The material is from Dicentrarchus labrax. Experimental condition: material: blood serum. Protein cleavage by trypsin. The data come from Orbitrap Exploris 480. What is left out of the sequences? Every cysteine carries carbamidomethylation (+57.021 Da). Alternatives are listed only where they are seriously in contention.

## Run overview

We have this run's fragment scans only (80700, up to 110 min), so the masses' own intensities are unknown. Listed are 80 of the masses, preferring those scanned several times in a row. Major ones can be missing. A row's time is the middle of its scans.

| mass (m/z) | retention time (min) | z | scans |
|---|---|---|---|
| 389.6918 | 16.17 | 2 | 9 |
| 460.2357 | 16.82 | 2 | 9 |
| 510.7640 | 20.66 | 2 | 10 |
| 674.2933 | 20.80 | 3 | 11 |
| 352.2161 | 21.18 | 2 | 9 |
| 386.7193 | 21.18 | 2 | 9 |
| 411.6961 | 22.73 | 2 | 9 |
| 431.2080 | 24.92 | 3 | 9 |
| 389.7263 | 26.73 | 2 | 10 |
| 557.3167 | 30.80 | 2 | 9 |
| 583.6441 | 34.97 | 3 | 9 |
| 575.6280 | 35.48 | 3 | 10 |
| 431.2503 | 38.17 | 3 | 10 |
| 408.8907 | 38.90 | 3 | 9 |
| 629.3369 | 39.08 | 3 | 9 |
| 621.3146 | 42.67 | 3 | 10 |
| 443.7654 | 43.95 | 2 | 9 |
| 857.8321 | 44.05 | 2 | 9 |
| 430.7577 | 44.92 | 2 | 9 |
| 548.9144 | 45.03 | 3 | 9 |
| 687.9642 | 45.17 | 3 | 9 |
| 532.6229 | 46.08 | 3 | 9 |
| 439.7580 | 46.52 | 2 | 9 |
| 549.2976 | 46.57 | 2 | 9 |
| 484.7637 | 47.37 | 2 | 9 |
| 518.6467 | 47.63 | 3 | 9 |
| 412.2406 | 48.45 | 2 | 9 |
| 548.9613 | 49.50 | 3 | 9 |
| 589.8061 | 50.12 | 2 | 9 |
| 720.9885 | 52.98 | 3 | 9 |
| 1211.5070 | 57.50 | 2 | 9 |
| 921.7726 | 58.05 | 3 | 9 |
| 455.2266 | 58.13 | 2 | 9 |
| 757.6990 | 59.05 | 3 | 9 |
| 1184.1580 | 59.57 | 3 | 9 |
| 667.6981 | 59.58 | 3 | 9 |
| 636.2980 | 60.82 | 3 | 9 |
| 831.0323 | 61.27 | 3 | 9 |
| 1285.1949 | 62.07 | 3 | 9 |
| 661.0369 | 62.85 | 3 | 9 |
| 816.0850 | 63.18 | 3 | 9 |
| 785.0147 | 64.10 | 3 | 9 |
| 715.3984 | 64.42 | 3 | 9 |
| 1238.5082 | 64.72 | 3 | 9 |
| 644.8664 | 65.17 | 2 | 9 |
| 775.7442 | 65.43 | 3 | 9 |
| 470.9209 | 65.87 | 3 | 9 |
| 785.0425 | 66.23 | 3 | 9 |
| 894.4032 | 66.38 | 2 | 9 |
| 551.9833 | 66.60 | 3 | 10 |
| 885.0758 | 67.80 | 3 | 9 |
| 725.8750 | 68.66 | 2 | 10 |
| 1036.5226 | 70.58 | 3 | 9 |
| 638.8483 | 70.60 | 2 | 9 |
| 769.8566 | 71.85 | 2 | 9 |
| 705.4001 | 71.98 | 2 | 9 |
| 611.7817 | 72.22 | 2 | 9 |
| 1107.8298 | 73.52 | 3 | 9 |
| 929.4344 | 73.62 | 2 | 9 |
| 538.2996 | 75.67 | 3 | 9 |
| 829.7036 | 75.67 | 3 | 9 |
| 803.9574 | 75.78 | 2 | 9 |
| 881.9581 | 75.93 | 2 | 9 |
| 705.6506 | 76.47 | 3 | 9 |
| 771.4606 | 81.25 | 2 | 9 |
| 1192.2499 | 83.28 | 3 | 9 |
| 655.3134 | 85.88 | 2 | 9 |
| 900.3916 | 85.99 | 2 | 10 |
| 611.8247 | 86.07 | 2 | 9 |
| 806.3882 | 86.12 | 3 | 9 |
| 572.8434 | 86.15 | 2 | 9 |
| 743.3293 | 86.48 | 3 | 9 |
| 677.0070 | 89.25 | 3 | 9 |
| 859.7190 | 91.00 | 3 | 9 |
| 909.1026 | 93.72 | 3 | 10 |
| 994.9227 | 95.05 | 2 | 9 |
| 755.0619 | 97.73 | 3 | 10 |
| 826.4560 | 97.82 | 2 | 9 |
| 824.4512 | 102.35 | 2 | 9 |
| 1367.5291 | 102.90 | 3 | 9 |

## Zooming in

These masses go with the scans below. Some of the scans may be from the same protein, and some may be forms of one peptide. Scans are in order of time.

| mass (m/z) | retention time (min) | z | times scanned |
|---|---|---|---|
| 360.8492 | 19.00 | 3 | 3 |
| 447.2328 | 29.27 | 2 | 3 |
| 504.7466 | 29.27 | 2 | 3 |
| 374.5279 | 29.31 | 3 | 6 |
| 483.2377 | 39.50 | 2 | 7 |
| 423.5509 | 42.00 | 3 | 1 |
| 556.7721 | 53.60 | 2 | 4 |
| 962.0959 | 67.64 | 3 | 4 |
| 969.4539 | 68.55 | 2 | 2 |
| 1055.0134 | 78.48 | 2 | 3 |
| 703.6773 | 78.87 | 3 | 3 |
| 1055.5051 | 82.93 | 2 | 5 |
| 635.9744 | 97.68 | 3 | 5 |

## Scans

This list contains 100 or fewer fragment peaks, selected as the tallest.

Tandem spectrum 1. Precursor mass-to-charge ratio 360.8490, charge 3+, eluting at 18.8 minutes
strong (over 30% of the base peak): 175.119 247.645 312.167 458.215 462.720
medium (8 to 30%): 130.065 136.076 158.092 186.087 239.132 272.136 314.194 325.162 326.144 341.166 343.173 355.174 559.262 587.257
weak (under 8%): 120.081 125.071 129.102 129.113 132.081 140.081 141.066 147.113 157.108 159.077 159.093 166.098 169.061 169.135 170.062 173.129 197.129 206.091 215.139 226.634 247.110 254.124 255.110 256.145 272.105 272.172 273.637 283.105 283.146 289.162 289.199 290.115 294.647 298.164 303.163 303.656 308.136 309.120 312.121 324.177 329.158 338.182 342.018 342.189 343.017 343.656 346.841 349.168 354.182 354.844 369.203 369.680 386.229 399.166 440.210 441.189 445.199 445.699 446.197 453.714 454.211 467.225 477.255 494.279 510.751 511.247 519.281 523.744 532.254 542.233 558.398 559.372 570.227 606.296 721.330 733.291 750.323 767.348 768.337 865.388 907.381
Likeliest peptide: RWDEYRR
Match probability: 0.95
Lower-ranked matches: none
Protein: Fibrinogen beta chain (fgb, A0A8C4DSN1)
Peak identities: y1 at 175.119 | y3 at 494.279 | y3++ at 247.645 | y4++ at 312.167 | y5++ at 369.680 | y6++ at 462.720 | b3 at 458.215 | b4 at 587.257 | b5 at 750.323 | b6++ at 453.714 | y1-H2O at 157.108 | y1-NH3 at 158.092 | y2-NH3 at 314.194 | y3-NH3 at 477.255 | y3-NH3++ at 239.132 | y4-NH3 at 606.296 | y4-H2O++ at 303.163 | y4-NH3++ at 303.656 | y5-NH3 at 721.330 | y6-NH3++ at 454.211 | b3-NH3 at 441.189 | b4-NH3 at 570.227 | b5-NH3 at 733.291 | b6-NH3++ at 445.199 | a1 at 129.113 | a4 at 559.262 | precursor-H2O+++ at 354.844 | precursor-NH3+++ at 355.174 | immonium Y at 136.076 | immonium W at 159.093 | b6-NH3++ iso1 at 445.699

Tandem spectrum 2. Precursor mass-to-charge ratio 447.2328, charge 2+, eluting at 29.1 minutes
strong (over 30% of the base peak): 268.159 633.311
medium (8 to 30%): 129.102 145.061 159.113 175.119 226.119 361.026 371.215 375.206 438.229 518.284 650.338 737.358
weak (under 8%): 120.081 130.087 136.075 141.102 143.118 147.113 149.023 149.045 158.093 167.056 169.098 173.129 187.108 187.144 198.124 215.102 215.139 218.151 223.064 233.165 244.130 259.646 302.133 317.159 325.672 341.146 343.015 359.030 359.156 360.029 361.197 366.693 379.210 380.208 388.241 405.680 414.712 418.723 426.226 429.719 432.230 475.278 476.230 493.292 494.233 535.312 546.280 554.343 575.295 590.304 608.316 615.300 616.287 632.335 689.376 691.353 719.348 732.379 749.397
Likeliest peptide: GSVDFGRR
Match probability: 0.99
Lower-ranked matches: none
Protein: Fibrinogen beta chain (fgb, A0A8C4DSN1)
Peak identities: y1 at 175.119 | y3 at 388.241 | y4 at 535.312 | y4++ at 268.159 | y5 at 650.338 | y5++ at 325.672 | y6++ at 375.206 | y7++ at 418.723 | b2 at 145.061 | b3 at 244.130 | b4 at 359.156 | b7 at 719.348 | y1-NH3 at 158.093 | y3-NH3 at 371.215 | y4-NH3 at 518.284 | y4-NH3++ at 259.646 | y5-NH3 at 633.311 | y5-NH3++ at 317.159 | y6-NH3 at 732.379 | y6-NH3++ at 366.693 | b3-H2O at 226.119 | b4-H2O at 341.146 | a7 at 691.353 | precursor-H2O++ at 438.229 | int SV-CO at 159.113 | int SV-H2O at 169.098 | int SV at 187.108 | int VD at 215.102 | int SVD at 302.133 | int FGR at 361.197 | immonium F at 120.081

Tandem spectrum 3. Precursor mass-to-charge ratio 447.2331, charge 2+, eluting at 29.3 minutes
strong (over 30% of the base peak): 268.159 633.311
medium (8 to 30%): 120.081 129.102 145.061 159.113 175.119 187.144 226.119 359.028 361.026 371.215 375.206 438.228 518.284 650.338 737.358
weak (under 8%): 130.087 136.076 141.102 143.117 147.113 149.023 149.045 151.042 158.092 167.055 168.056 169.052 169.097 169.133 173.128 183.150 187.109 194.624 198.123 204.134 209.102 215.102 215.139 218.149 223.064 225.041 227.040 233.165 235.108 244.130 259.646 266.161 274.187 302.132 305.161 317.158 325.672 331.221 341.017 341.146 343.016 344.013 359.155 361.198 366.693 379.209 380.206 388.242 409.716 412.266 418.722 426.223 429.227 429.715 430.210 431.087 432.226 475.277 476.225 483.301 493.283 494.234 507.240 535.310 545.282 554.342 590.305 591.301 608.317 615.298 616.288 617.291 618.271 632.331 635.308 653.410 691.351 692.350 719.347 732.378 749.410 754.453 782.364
The same precursor as scan 2 and at about the same time. The peaks in common include that scan's y1, y3, y4, y4++, y5, y5++, y6++ and y7++.
Likeliest peptide: GSVDFGRR
Match probability: 0.99
Lower-ranked matches: none
Protein: Fibrinogen beta chain (fgb, A0A8C4DSN1)
Peak identities: y1 at 175.119 | y2 at 331.221 | y3 at 388.242 | y4 at 535.310 | y4++ at 268.159 | y5 at 650.338 | y5++ at 325.672 | y6 at 749.410 | y6++ at 375.206 | y7++ at 418.722 | b2 at 145.061 | b3 at 244.130 | b4 at 359.155 | b7 at 719.347 | y1-NH3 at 158.092 | y3-NH3 at 371.215 | y4-NH3 at 518.284 | y4-NH3++ at 259.646 | y5-H2O at 632.331 | y5-NH3 at 633.311 | y5-NH3++ at 317.158 | y6-NH3 at 732.378 | y6-NH3++ at 366.693 | y7-H2O++ at 409.716 | b3-H2O at 226.119 | b4-H2O at 341.146 | a7 at 691.351 | precursor-H2O++ at 438.228 | int SV-CO at 159.113 | int SV-H2O at 169.097 | int SV at 187.109 | int VD at 215.102 | int SVD at 302.132 | int FGR at 361.198 | int DFGR at 476.225 | immonium F at 120.081

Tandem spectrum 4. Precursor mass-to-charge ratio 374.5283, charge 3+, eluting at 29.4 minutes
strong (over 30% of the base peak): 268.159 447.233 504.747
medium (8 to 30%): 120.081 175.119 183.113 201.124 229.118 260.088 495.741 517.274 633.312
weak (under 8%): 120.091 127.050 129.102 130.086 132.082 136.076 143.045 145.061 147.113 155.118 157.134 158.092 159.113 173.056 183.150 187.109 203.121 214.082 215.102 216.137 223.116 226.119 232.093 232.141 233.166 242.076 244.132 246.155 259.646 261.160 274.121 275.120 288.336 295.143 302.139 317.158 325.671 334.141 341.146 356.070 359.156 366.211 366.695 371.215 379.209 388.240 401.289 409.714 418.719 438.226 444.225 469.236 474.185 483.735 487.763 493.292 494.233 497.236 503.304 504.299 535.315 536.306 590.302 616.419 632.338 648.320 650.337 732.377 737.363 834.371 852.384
Relative to scan 3, the neutral mass is about 228.11 Da heavier. Shared peaks include that scan's y1, y3, y4, y4++, y5, y5++ and y7++.
Likeliest peptide: LDGSVDFGRR
Match probability: 0.99
Lower-ranked matches: none
Protein: Fibrinogen beta chain (fgb, A0A8C4DSN1)
Peak identities: y1 at 175.119 | y3 at 388.240 | y4 at 535.315 | y4++ at 268.159 | y5 at 650.337 | y5++ at 325.671 | y7++ at 418.719 | y8++ at 447.233 | y9++ at 504.747 | b2 at 229.118 | y1-NH3 at 158.092 | y3-NH3 at 371.215 | y4-NH3++ at 259.646 | y5-NH3 at 633.312 | y5-NH3++ at 317.158 | y6-NH3 at 732.377 | y6-NH3++ at 366.695 | y7-H2O++ at 409.714 | y8-H2O++ at 438.226 | y9-H2O++ at 495.741 | a2 at 201.124 | int GS-H2O at 127.050 | int GS at 145.061 | int SV-CO at 159.113 | int DG at 173.056 | int SV at 187.109 | int VD at 215.102 | int DGS-H2O at 242.076 | int DGS at 260.088 | int DGSV at 359.156 | immonium F at 120.081

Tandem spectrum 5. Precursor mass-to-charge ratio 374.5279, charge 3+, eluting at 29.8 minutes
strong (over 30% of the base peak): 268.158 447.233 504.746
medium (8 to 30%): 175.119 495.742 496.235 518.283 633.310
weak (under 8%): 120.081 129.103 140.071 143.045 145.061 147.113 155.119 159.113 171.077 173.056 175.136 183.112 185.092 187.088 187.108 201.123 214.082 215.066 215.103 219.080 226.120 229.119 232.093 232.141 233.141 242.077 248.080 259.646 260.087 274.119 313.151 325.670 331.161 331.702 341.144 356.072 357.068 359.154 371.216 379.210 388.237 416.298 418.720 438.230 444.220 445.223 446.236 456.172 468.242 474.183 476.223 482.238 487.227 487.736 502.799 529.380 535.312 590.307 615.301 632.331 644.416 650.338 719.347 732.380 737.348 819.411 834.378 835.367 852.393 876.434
Same precursor as scan 4 and at about the same time. Shared peaks include scan 4's y3, y4, y4++, y5, y5++, y7++, y8++ and y9++.
Likeliest peptide: LDGSVDFGRR
Match probability: 0.99
Lower-ranked matches: none
Protein: Fibrinogen beta chain (fgb, A0A8C4DSN1)
Peak identities: y1 at 175.119 | y3 at 388.237 | y4 at 535.312 | y4++ at 268.158 | y5 at 650.338 | y5++ at 325.670 | y7++ at 418.720 | y8++ at 447.233 | y9++ at 504.746 | b2 at 229.119 | y3-NH3 at 371.216 | y4-NH3 at 518.283 | y4-NH3++ at 259.646 | y5-H2O at 632.331 | y5-NH3 at 633.310 | y6-NH3 at 732.380 | y7-NH3 at 819.411 | y8-NH3 at 876.434 | y8-H2O++ at 438.230 | y9-H2O++ at 495.742 | y9-NH3++ at 496.235 | a2 at 201.123 | int GS at 145.061 | int SV-CO at 159.113 | int DG at 173.056 | int SV at 187.108 | int VD at 215.103 | int DGS-H2O at 242.077 | int DGS at 260.087 | int DGSV at 359.154 | int DFGR at 476.223 | immonium F at 120.081

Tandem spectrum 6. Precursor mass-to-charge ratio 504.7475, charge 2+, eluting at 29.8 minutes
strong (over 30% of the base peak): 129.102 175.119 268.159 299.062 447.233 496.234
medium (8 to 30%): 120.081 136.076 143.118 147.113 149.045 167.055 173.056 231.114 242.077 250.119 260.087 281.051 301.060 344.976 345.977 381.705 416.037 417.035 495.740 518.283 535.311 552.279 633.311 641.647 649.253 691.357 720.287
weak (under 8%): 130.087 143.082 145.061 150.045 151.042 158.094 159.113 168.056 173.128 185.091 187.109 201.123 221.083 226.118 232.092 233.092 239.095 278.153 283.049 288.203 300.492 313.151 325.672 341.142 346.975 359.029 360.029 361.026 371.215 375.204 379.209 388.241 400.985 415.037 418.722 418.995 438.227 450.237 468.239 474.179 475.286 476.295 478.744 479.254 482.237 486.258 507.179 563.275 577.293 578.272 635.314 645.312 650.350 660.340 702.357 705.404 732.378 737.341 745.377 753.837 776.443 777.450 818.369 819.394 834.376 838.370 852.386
Compared with scan 5, the neutral mass is about 113.08 Da lighter. Recurring here: scan 5's y1, y3, y4, y4++, y5++, y7++ and y8++.
Likeliest peptide: DGSVDFGRR
Match probability: 0.99
Lower-ranked matches: none
Protein: Fibrinogen beta chain (fgb, A0A8C4DSN1)
Peak identities: y1 at 175.119 | y3 at 388.241 | y4 at 535.311 | y4++ at 268.159 | y5++ at 325.672 | y6++ at 375.204 | y7++ at 418.722 | y8++ at 447.233 | b2 at 173.056 | b3 at 260.087 | b5 at 474.179 | b8 at 834.376 | y1-NH3 at 158.094 | y3-NH3 at 371.215 | y4-NH3 at 518.283 | y5-NH3 at 633.311 | y6-NH3 at 732.378 | y8-H2O++ at 438.227 | b3-H2O at 242.077 | b4-H2O at 341.142 | a2 at 145.061 | a3 at 232.092 | precursor-H2O++ at 495.740 | precursor-NH3++ at 496.234 | int SV-CO at 159.113 | int SV at 187.109 | immonium F at 120.081

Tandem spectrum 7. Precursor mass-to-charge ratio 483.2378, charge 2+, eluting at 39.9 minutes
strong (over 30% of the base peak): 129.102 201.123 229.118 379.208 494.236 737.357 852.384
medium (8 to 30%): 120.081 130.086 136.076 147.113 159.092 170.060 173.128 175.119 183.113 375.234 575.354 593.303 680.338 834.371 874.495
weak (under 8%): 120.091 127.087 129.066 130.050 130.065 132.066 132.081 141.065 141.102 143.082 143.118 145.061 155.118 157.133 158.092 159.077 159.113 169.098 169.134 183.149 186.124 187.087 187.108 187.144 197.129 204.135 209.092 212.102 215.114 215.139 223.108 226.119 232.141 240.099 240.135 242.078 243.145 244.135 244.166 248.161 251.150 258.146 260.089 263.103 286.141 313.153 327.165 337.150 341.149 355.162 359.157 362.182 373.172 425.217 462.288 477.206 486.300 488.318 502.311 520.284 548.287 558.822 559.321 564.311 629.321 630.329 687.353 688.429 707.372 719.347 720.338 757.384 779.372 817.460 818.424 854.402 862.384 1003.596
Compared with scan 5, the neutral mass is about 156.10 Da lighter. Recurring here: that scan's b2 and y1. Shifted by that mass: that scan's y3 to 232.141 (y2 here), y4 to 379.208 (y3 here), y5 to 494.236 (y4 here).
Likeliest peptide: LDGSVDFGR
Match probability: 0.99
Lower-ranked matches: none
Protein: Fibrinogen beta chain (fgb, A0A8C4DSN1)
Peak identities: y1 at 175.119 | y2 at 232.141 | y3 at 379.208 | y4 at 494.236 | y5 at 593.303 | y6 at 680.338 | y7 at 737.357 | y8 at 852.384 | b2 at 229.118 | b3 at 286.141 | b4 at 373.172 | y1-NH3 at 158.092 | y2-NH3 at 215.114 | y3-NH3 at 362.182 | y4-NH3 at 477.206 | y7-H2O at 719.347 | y7-NH3 at 720.338 | y8-H2O at 834.371 | b4-H2O at 355.162 | a2 at 201.123 | a3 at 258.146 | int GS at 145.061 | int SV-CO at 159.113 | int SV-H2O at 169.098 | int SV at 187.108 | int DGS-H2O at 242.078 | int DGS at 260.089 | int DF at 263.103 | int DGSV at 359.157 | immonium F at 120.081
Probable second peptide in the scan: AGTVNKGELSISLR/3 at m/z 482.28, with b2 at 129.066 | y3 at 375.234 | y4 at 488.318 | y5 at 575.354 | b8 at 757.384 | y8 at 874.495

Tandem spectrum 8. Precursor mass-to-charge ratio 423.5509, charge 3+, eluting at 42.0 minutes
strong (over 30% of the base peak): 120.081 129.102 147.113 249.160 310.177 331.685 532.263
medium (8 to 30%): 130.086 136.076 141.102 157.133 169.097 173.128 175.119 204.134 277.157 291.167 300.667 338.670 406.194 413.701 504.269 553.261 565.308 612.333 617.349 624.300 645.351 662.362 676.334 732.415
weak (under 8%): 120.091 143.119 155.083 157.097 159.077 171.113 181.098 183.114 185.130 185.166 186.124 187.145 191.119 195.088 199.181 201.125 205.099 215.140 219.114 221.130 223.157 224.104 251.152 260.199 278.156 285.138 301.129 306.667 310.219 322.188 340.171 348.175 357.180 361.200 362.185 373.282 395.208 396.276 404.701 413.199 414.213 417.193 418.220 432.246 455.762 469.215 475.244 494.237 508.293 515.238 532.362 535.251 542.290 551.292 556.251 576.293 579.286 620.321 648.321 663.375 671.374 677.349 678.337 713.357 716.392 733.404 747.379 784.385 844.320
Likeliest peptide: RGFGNIAFDSGK
Match probability: 0.99
Lower-ranked matches: none
Protein: Fibrinogen beta chain (fgb, A0A8C4DSN1)
Peak identities: y1 at 147.113 | y2 at 204.134 | y3 at 291.167 | y4 at 406.194 | y5 at 553.261 | y6 at 624.300 | b3 at 361.200 | b4 at 418.220 | b5 at 532.263 | b6 at 645.351 | b7 at 716.392 | y1-H2O at 129.102 | y1-NH3 at 130.086 | y2-H2O at 186.124 | y4-NH3++ at 195.088 | y5-H2O at 535.251 | b5-NH3 at 515.238 | a5 at 504.269 | a6 at 617.349 | immonium F at 120.081

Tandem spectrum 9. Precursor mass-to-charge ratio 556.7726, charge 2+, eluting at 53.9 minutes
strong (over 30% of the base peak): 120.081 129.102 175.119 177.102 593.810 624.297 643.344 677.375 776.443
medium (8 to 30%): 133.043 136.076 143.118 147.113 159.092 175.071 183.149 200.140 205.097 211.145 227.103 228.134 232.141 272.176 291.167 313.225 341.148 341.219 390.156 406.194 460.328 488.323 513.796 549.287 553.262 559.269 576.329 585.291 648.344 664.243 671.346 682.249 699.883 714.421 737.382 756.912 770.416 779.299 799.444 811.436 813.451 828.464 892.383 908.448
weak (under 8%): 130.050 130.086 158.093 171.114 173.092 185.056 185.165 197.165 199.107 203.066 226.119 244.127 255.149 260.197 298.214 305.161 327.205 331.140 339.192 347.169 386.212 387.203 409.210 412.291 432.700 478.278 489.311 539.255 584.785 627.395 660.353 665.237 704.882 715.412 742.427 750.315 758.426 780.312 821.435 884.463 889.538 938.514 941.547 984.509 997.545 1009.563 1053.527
Compared with scan 8, the neutral mass is about 156.10 Da lighter. The peaks in common include that scan's y1, y3, y4, y5 and y6. Shifted by that mass: that scan's b3 to 205.097 (b2 here).
Likeliest peptide: GFGNIAFDSGK
Match probability: 0.99
Lower-ranked matches: none
Protein: Fibrinogen beta chain (fgb, A0A8C4DSN1)
Peak identities: y1 at 147.113 | y3 at 291.167 | y4 at 406.194 | y5 at 553.262 | y6 at 624.297 | y7 at 737.382 | y9 at 908.448 | b2 at 205.097 | y1-H2O at 129.102 | y1-NH3 at 130.086 | b9-NH3 at 892.383 | a2 at 177.102 | immonium F at 120.081
Probable second peptide in the scan: LGGIVLPNDGR/2 at m/z 555.82, with b2 at 171.114 | y1 at 175.119 | b3 at 228.134 | y2 at 232.141 | b4 at 341.219 | y3 at 347.169 | y6 at 671.346 | y7 at 770.416 | y10 at 997.545

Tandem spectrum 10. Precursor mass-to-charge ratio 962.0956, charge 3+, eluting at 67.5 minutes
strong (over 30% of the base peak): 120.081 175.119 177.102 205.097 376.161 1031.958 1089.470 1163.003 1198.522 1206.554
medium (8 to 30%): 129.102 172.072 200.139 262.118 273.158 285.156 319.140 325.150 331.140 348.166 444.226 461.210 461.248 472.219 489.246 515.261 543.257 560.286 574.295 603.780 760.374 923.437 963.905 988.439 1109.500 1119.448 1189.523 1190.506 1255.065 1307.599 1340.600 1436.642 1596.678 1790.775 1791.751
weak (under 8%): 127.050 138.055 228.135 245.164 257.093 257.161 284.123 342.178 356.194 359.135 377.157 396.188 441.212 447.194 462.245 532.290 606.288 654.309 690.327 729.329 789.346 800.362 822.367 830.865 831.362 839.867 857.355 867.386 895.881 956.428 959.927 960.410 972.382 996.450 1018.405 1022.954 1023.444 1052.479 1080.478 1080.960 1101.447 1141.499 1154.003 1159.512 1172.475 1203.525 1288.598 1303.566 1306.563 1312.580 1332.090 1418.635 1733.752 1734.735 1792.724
Likeliest peptide: GFGNIAFDSGKGHCETPGEYWLGNDR
Match probability: 0.99
Lower-ranked matches: none
Protein: Fibrinogen beta chain (fgb, A0A8C4DSN1)
Peak identities: y1 at 175.119 | y4 at 461.210 | y5 at 574.295 | y6 at 760.374 | y7 at 923.437 | y8 at 1052.479 | y9 at 1109.500 | y10 at 1206.554 | y10++ at 603.780 | y11 at 1307.599 | y11++ at 654.309 | y12 at 1436.642 | y13 at 1596.678 | y15++ at 895.881 | y16++ at 959.927 | y17++ at 988.439 | y18++ at 1031.958 | y19++ at 1089.470 | y20++ at 1163.003 | y21++ at 1198.522 | y22++ at 1255.065 | y24++ at 1340.600 | b2 at 205.097 | b3 at 262.118 | b4 at 376.161 | b5 at 489.246 | b6 at 560.286 | b13 at 1288.598 | b15++ at 789.346 | b16++ at 839.867 | y10-NH3 at 1189.523 | y12-H2O at 1418.635 | y18-H2O++ at 1022.954 | y18-NH3++ at 1023.444 | y19-NH3++ at 1080.960 | y20-H2O++ at 1154.003 | y23-NH3++ at 1303.566 | y24-NH3++ at 1332.090 | b4-NH3 at 359.135 | b5-NH3 at 472.219 | b6-NH3 at 543.257 | b7-NH3 at 690.327 | b16-H2O++ at 830.865 | b16-NH3++ at 831.362 | b22-H2O++ at 1203.525 | a2 at 177.102 | a4 at 348.166 | a5 at 461.248 | a6 at 532.290 | precursor-NH3+++ at 956.428 | int GN at 172.072 | int NI-CO at 200.139 | int NI at 228.135 | int SGK at 273.158 | int PGE at 284.123 | int GNI at 285.156 | int FGN at 319.140 | int GNIA at 356.194 | immonium F at 120.081

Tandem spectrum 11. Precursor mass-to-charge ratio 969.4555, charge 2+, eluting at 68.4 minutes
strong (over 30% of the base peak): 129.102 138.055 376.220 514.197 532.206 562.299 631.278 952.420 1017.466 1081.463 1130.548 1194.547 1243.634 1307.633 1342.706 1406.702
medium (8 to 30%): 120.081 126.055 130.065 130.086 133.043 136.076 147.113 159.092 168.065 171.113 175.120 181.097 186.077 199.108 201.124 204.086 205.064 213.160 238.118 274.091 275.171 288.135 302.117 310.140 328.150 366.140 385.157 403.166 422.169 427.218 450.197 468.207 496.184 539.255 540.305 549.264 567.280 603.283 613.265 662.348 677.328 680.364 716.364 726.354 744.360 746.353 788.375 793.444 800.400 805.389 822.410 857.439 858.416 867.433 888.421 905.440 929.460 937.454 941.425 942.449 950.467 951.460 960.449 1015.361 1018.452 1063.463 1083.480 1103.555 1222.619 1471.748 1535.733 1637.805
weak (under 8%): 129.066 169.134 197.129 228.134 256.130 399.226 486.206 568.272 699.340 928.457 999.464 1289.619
Likeliest peptide: M[Oxidation]GPTEVLIEM[Oxidation]QDWTGAK
Match probability: 0.99
Lower-ranked matches: none
Protein: Fibrinogen beta chain (fgb, A0A8C4DSN1)
Peak identities: y1 at 147.113 | y3 at 275.171 | y4 at 376.220 | y5 at 562.299 | y6 at 677.328 | y7 at 805.389 | y8 at 952.420 | y9 at 1081.463 | y10 at 1194.547 | y11 at 1307.633 | y12 at 1406.702 | y13 at 1535.733 | y15++ at 867.433 | b2 at 205.064 | b3 at 302.117 | b4 at 403.166 | b5 at 532.206 | b6 at 631.278 | b7 at 744.360 | b8 at 857.439 | y1-H2O at 129.102 | y1-NH3 at 130.086 | y2-NH3 at 201.124 | y8-CH4SO at 888.421 | y9-CH4SO at 1017.466 | y10-CH4SO at 1130.548 | y11-CH4SO at 1243.634 | y11-H2O at 1289.619 | y12-CH4SO at 1342.706 | y13-CH4SO at 1471.748 | y15-H2O++ at 858.416 | b3-CH4SO at 238.118 | b4-H2O at 385.157 | b5-CH4SO at 468.207 | b5-H2O at 514.197 | b6-CH4SO at 567.280 | b6-H2O at 613.265 | b7-CH4SO at 680.364 | b7-H2O at 726.354 | b8-CH4SO at 793.444 | a6 at 603.283 | a7 at 716.364 | precursor-CH4SO++ at 937.454 | precursor-H2O++ at 960.449 | int GA at 129.066 | int PT-CO at 171.113 | int PT-H2O at 181.097 | int PT at 199.108 | int VL at 213.160 | int GPT at 256.130 | int WT at 288.135 | int PTE-H2O at 310.140 | int PTE at 328.150 | int PTEV at 427.218 | int PTEVL at 540.305 | immonium W at 159.092

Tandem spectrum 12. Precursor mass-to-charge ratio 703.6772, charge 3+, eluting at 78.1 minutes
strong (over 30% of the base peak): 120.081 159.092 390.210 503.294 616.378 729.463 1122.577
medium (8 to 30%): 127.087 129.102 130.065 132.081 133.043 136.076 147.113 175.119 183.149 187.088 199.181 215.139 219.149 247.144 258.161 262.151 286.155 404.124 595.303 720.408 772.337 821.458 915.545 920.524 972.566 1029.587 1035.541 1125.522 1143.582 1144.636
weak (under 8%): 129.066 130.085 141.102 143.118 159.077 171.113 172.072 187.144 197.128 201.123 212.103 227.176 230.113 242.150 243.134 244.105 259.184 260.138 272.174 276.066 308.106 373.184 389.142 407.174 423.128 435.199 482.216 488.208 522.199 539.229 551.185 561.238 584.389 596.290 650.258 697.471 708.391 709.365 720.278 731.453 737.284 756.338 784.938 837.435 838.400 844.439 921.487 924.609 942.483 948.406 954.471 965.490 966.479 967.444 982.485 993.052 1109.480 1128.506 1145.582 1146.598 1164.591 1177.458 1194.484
Likeliest peptide: VFCDQSTQNGGWLLIQSR
Match probability: 0.99
Lower-ranked matches: none
Protein: Fibrinogen beta chain (fgb, A0A8C4DSN1)
Peak identities: y1 at 175.119 | y2 at 262.151 | y3 at 390.210 | y4 at 503.294 | y5 at 616.378 | y6 at 729.463 | y7 at 915.545 | y8 at 972.566 | y9 at 1029.587 | b2 at 247.144 | b3 at 407.174 | b4 at 522.199 | b5 at 650.258 | b11 at 1194.484 | y3-NH3 at 373.184 | b11-NH3 at 1177.458 | a2 at 219.149 | int NG at 172.072 | int LL-CO at 199.181 | int TQ-H2O at 212.103 | int LL at 227.176 | int TQ at 230.113 | int IQ at 242.150 | int CD at 276.066 | int FC at 308.106 | int CDQ at 404.124 | immonium F at 120.081 | immonium C(cam) at 133.043 | immonium W at 159.092
Probable second peptide in the scan: VWSDVTPLSFTR/2 at m/z 704.37, with b2 at 286.155 | y6 at 720.408 | y7 at 821.458 | y8 at 920.524 | y9 at 1035.541 | y10 at 1122.577

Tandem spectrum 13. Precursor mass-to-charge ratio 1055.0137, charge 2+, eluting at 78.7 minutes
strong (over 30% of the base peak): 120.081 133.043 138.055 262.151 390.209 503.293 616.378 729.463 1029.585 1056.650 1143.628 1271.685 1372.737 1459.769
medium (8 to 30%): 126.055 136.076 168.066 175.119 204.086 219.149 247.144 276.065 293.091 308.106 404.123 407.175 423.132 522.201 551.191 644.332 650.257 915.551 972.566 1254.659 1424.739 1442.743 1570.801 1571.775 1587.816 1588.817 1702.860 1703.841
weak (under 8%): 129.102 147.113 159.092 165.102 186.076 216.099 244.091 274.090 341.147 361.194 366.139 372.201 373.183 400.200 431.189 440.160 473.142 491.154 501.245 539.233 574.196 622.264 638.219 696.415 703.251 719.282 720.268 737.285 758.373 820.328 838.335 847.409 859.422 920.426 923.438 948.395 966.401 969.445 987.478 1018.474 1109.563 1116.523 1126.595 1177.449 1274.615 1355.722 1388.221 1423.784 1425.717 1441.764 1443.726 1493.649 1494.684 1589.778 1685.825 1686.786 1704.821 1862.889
The same neutral mass as scan 12, at another charge. Shared peaks include that scan's y2, y3, y4, y5, y6, y7, y8 and y9.
Likeliest peptide: VFCDQSTQNGGWLLIQSR
Match probability: 0.99
Lower-ranked matches: none
Protein: Fibrinogen beta chain (fgb, A0A8C4DSN1)
Peak identities: y1 at 175.119 | y2 at 262.151 | y3 at 390.209 | y4 at 503.293 | y5 at 616.378 | y6 at 729.463 | y7 at 915.551 | y8 at 972.566 | y9 at 1029.585 | y10 at 1143.628 | y11 at 1271.685 | y12 at 1372.737 | y13 at 1459.769 | y14 at 1587.816 | y15 at 1702.860 | y16 at 1862.889 | b2 at 247.144 | b3 at 407.175 | b4 at 522.201 | b5 at 650.257 | b6 at 737.285 | b7 at 838.335 | b8 at 966.401 | b13 at 1493.649 | y3-H2O at 372.201 | y3-NH3 at 373.183 | y10-NH3 at 1126.595 | y11-NH3 at 1254.659 | y12-NH3 at 1355.722 | y13-H2O at 1441.764 | y13-NH3 at 1442.743 | y14-NH3 at 1570.801 | y15-NH3 at 1685.825 | y16-NH3++ at 923.438 | b6-H2O at 719.282 | b6-NH3 at 720.268 | b7-H2O at 820.328 | b8-H2O at 948.395 | b11-NH3 at 1177.449 | a2 at 219.149 | a5 at 622.264 | int QS at 216.099 | int DQ at 244.091 | int CD at 276.065 | int FC at 308.106 | int CDQ at 404.123 | int FCD at 423.132 | int STQN at 431.189 | int CDQS at 491.154 | int FCDQ at 551.191 | immonium F at 120.081 | immonium C(cam) at 133.043 | immonium W at 159.092 | y14 iso1 at 1588.817

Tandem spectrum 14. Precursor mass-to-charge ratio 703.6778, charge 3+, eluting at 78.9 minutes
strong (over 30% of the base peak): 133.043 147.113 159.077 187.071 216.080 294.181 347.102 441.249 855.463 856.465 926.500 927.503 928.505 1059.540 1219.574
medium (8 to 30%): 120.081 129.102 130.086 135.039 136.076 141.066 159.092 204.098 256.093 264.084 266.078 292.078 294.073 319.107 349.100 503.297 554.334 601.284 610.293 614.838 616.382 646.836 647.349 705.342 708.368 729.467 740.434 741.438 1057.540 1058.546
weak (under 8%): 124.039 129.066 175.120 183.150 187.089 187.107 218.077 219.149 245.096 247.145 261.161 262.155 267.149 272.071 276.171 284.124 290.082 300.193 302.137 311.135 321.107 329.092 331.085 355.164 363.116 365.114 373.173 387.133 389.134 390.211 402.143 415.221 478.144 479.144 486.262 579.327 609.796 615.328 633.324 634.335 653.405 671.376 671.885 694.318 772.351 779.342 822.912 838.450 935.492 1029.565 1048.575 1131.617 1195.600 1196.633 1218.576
Same neutral mass as scan 13, at another charge and at about the same time. Shared peaks include that scan's b2, y1, y2, y3, y4, y5 and y6.
Likeliest peptide: VFCDQSTQNGGWLLIQSR
Match probability: 0.90
Lower-ranked matches: none
Protein: Fibrinogen beta chain (fgb, A0A8C4DSN1)
Peak identities: y1 at 175.120 | y2 at 262.155 | y3 at 390.211 | y4 at 503.297 | y5 at 616.382 | y6 at 729.467 | b2 at 247.145 | a2 at 219.149 | immonium F at 120.081 | immonium C(cam) at 133.043 | immonium W at 159.092
Probable second peptide in the scan: GECMADSVLFFK/2 at m/z 702.32, with y1 at 147.113 | b2 at 187.071 | y2 at 294.181 | b3 at 347.102 | y3 at 441.249 | b4 at 478.144 | y4 at 554.334 | y5 at 653.405 | y6 at 740.434 | y7 at 855.463 | y8 at 926.500 | y9 at 1057.540

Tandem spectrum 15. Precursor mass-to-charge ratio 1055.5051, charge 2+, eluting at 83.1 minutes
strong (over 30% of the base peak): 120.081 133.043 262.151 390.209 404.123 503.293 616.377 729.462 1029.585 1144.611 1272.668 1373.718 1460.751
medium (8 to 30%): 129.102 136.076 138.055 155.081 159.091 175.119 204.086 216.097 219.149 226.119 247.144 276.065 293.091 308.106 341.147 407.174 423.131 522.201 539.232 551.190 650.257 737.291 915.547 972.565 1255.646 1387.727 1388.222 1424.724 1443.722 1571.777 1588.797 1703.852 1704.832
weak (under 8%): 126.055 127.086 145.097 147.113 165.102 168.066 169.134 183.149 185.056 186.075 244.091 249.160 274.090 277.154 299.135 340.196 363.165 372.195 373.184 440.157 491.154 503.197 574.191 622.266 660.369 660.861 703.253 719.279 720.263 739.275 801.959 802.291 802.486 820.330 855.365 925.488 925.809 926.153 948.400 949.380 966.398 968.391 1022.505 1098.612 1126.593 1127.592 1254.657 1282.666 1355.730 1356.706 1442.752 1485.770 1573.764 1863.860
Relative to scan 13, the neutral mass is about 0.98 Da heavier. Recurring here: that scan's y2, y3, y4, y5, y6, y7, y8 and y9. Moved by the same mass: scan 13's y10 to 1144.611, y11 to 1272.668, y12 to 1373.718, y13 to 1460.751, y14 to 1588.797.
Likeliest peptide: VFCDQSTQN[Deamidated]GGWLLIQSR
Match probability: 0.99
Lower-ranked matches: none
Protein: Fibrinogen beta chain (fgb, A0A8C4DSN1)
Peak identities: y1 at 175.119 | y2 at 262.151 | y3 at 390.209 | y4 at 503.293 | y5 at 616.377 | y6 at 729.462 | y7 at 915.547 | y8 at 972.565 | y9 at 1029.585 | y10 at 1144.611 | y11 at 1272.668 | y12 at 1373.718 | y13 at 1460.751 | y14 at 1588.797 | y16 at 1863.860 | b2 at 247.144 | b3 at 407.174 | b4 at 522.201 | b5 at 650.257 | b6 at 737.291 | b8 at 966.398 | y3-H2O at 372.195 | y3-NH3 at 373.184 | y10-H2O at 1126.593 | y10-NH3 at 1127.592 | y11-H2O at 1254.657 | y11-NH3 at 1255.646 | y13-NH3 at 1443.722 | y14-NH3 at 1571.777 | b6-H2O at 719.279 | b6-NH3 at 720.263 | b7-H2O at 820.330 | b8-NH3 at 949.380 | a2 at 219.149 | a5 at 622.266 | int QS at 216.097 | int DQ at 244.091 | int CD at 276.065 | int FC at 308.106 | int CDQ at 404.123 | int FCD at 423.131 | int CDQS at 491.154 | int FCDQ at 551.190 | immonium F at 120.081 | immonium C(cam) at 133.043 | immonium W at 159.091

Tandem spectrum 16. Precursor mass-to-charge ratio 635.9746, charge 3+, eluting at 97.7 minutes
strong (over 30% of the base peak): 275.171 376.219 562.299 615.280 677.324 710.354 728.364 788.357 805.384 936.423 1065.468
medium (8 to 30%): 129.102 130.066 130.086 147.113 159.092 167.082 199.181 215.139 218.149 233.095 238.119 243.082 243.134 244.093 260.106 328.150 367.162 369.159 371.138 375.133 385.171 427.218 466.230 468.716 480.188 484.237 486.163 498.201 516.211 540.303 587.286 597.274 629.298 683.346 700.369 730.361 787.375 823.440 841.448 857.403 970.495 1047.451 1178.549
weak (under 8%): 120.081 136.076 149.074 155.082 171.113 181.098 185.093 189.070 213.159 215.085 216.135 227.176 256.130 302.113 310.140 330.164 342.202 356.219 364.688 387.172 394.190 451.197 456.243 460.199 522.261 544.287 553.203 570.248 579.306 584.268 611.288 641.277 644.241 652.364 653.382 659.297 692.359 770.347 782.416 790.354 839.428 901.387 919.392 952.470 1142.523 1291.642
Against scan 11, the neutral mass is about 31.99 Da lighter. Recurring here: scan 11's y1, y3, y4, y5, y6 and y7.
Likeliest peptide: MGPTEVLIEMQDWTGAK
Match probability: 0.99
Lower-ranked matches: none
Protein: Fibrinogen beta chain (fgb, A0A8C4DSN1)
Peak identities: y1 at 147.113 | y2 at 218.149 | y3 at 275.171 | y4 at 376.219 | y5 at 562.299 | y6 at 677.324 | y7 at 805.384 | y8 at 936.423 | y8++ at 468.716 | y9 at 1065.468 | y10 at 1178.549 | y11 at 1291.642 | b2 at 189.070 | b4 at 387.172 | b5 at 516.211 | b6 at 615.280 | b7 at 728.364 | b8 at 841.448 | b9 at 970.495 | y1-H2O at 129.102 | y1-NH3 at 130.086 | y5-H2O at 544.287 | y6-H2O++ at 330.164 | y7-H2O at 787.375 | y7-NH3 at 788.357 | y7-H2O++ at 394.190 | y8-NH3 at 919.392 | y8-NH3++ at 460.199 | y9-H2O at 1047.451 | b4-H2O at 369.159 | b5-H2O at 498.201 | b6-H2O at 597.274 | b7-H2O at 710.354 | b8-H2O at 823.440 | b9-H2O at 952.470 | a6 at 587.286 | a7 at 700.369 | int GP at 155.082 | int LI-CO at 199.181 | int VL at 213.159 | int IE-CO at 215.139 | int LI at 227.176 | int GPT-H2O at 238.119 | int IE at 243.134 | int QD at 244.093 | int GPT at 256.130 | int MQ at 260.106 | int DW at 302.113 | int PTE-H2O at 310.140 | int PTE at 328.150 | int EVL at 342.202 | int LIE at 356.219 | int MQD at 375.133 | int GPTE at 385.171 | int PTEV at 427.218 | int PTEVL at 540.303 | int PTEVLI at 653.382 | immonium W at 159.092

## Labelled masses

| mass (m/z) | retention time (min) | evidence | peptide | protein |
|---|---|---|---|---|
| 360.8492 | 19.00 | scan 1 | RWDEYRR | fgb |
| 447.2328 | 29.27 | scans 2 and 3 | GSVDFGRR | fgb |
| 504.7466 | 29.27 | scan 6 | DGSVDFGRR | fgb |
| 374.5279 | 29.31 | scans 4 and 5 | LDGSVDFGRR | fgb |
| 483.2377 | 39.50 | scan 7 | LDGSVDFGR | fgb |
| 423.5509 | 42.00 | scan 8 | RGFGNIAFDSGK | fgb |
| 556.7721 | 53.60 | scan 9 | GFGNIAFDSGK | fgb |
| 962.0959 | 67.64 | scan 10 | GFGNIAFDSGKGHCETPGEYWLGNDR | fgb |
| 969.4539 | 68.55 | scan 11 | M[Oxidation]GPTEVLIEM[Oxidation]QDWTGAK | fgb |
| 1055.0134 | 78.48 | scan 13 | VFCDQSTQNGGWLLIQSR | fgb |
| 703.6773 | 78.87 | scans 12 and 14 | VFCDQSTQNGGWLLIQSR | fgb |
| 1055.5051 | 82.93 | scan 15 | VFCDQSTQN[Deamidated]GGWLLIQSR | fgb |
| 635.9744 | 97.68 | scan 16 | MGPTEVLIEMQDWTGAK | fgb |

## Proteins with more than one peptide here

- Scans 1, 2, 3, 4, 5, 6, 7, 8, 9, 10, 11, 12, 13, 14, 15 and 16: 10 peptides of Fibrinogen beta chain (fgb, A0A8C4DSN1). These scans cover residues 271-330 and 337-353 of its 493 residues.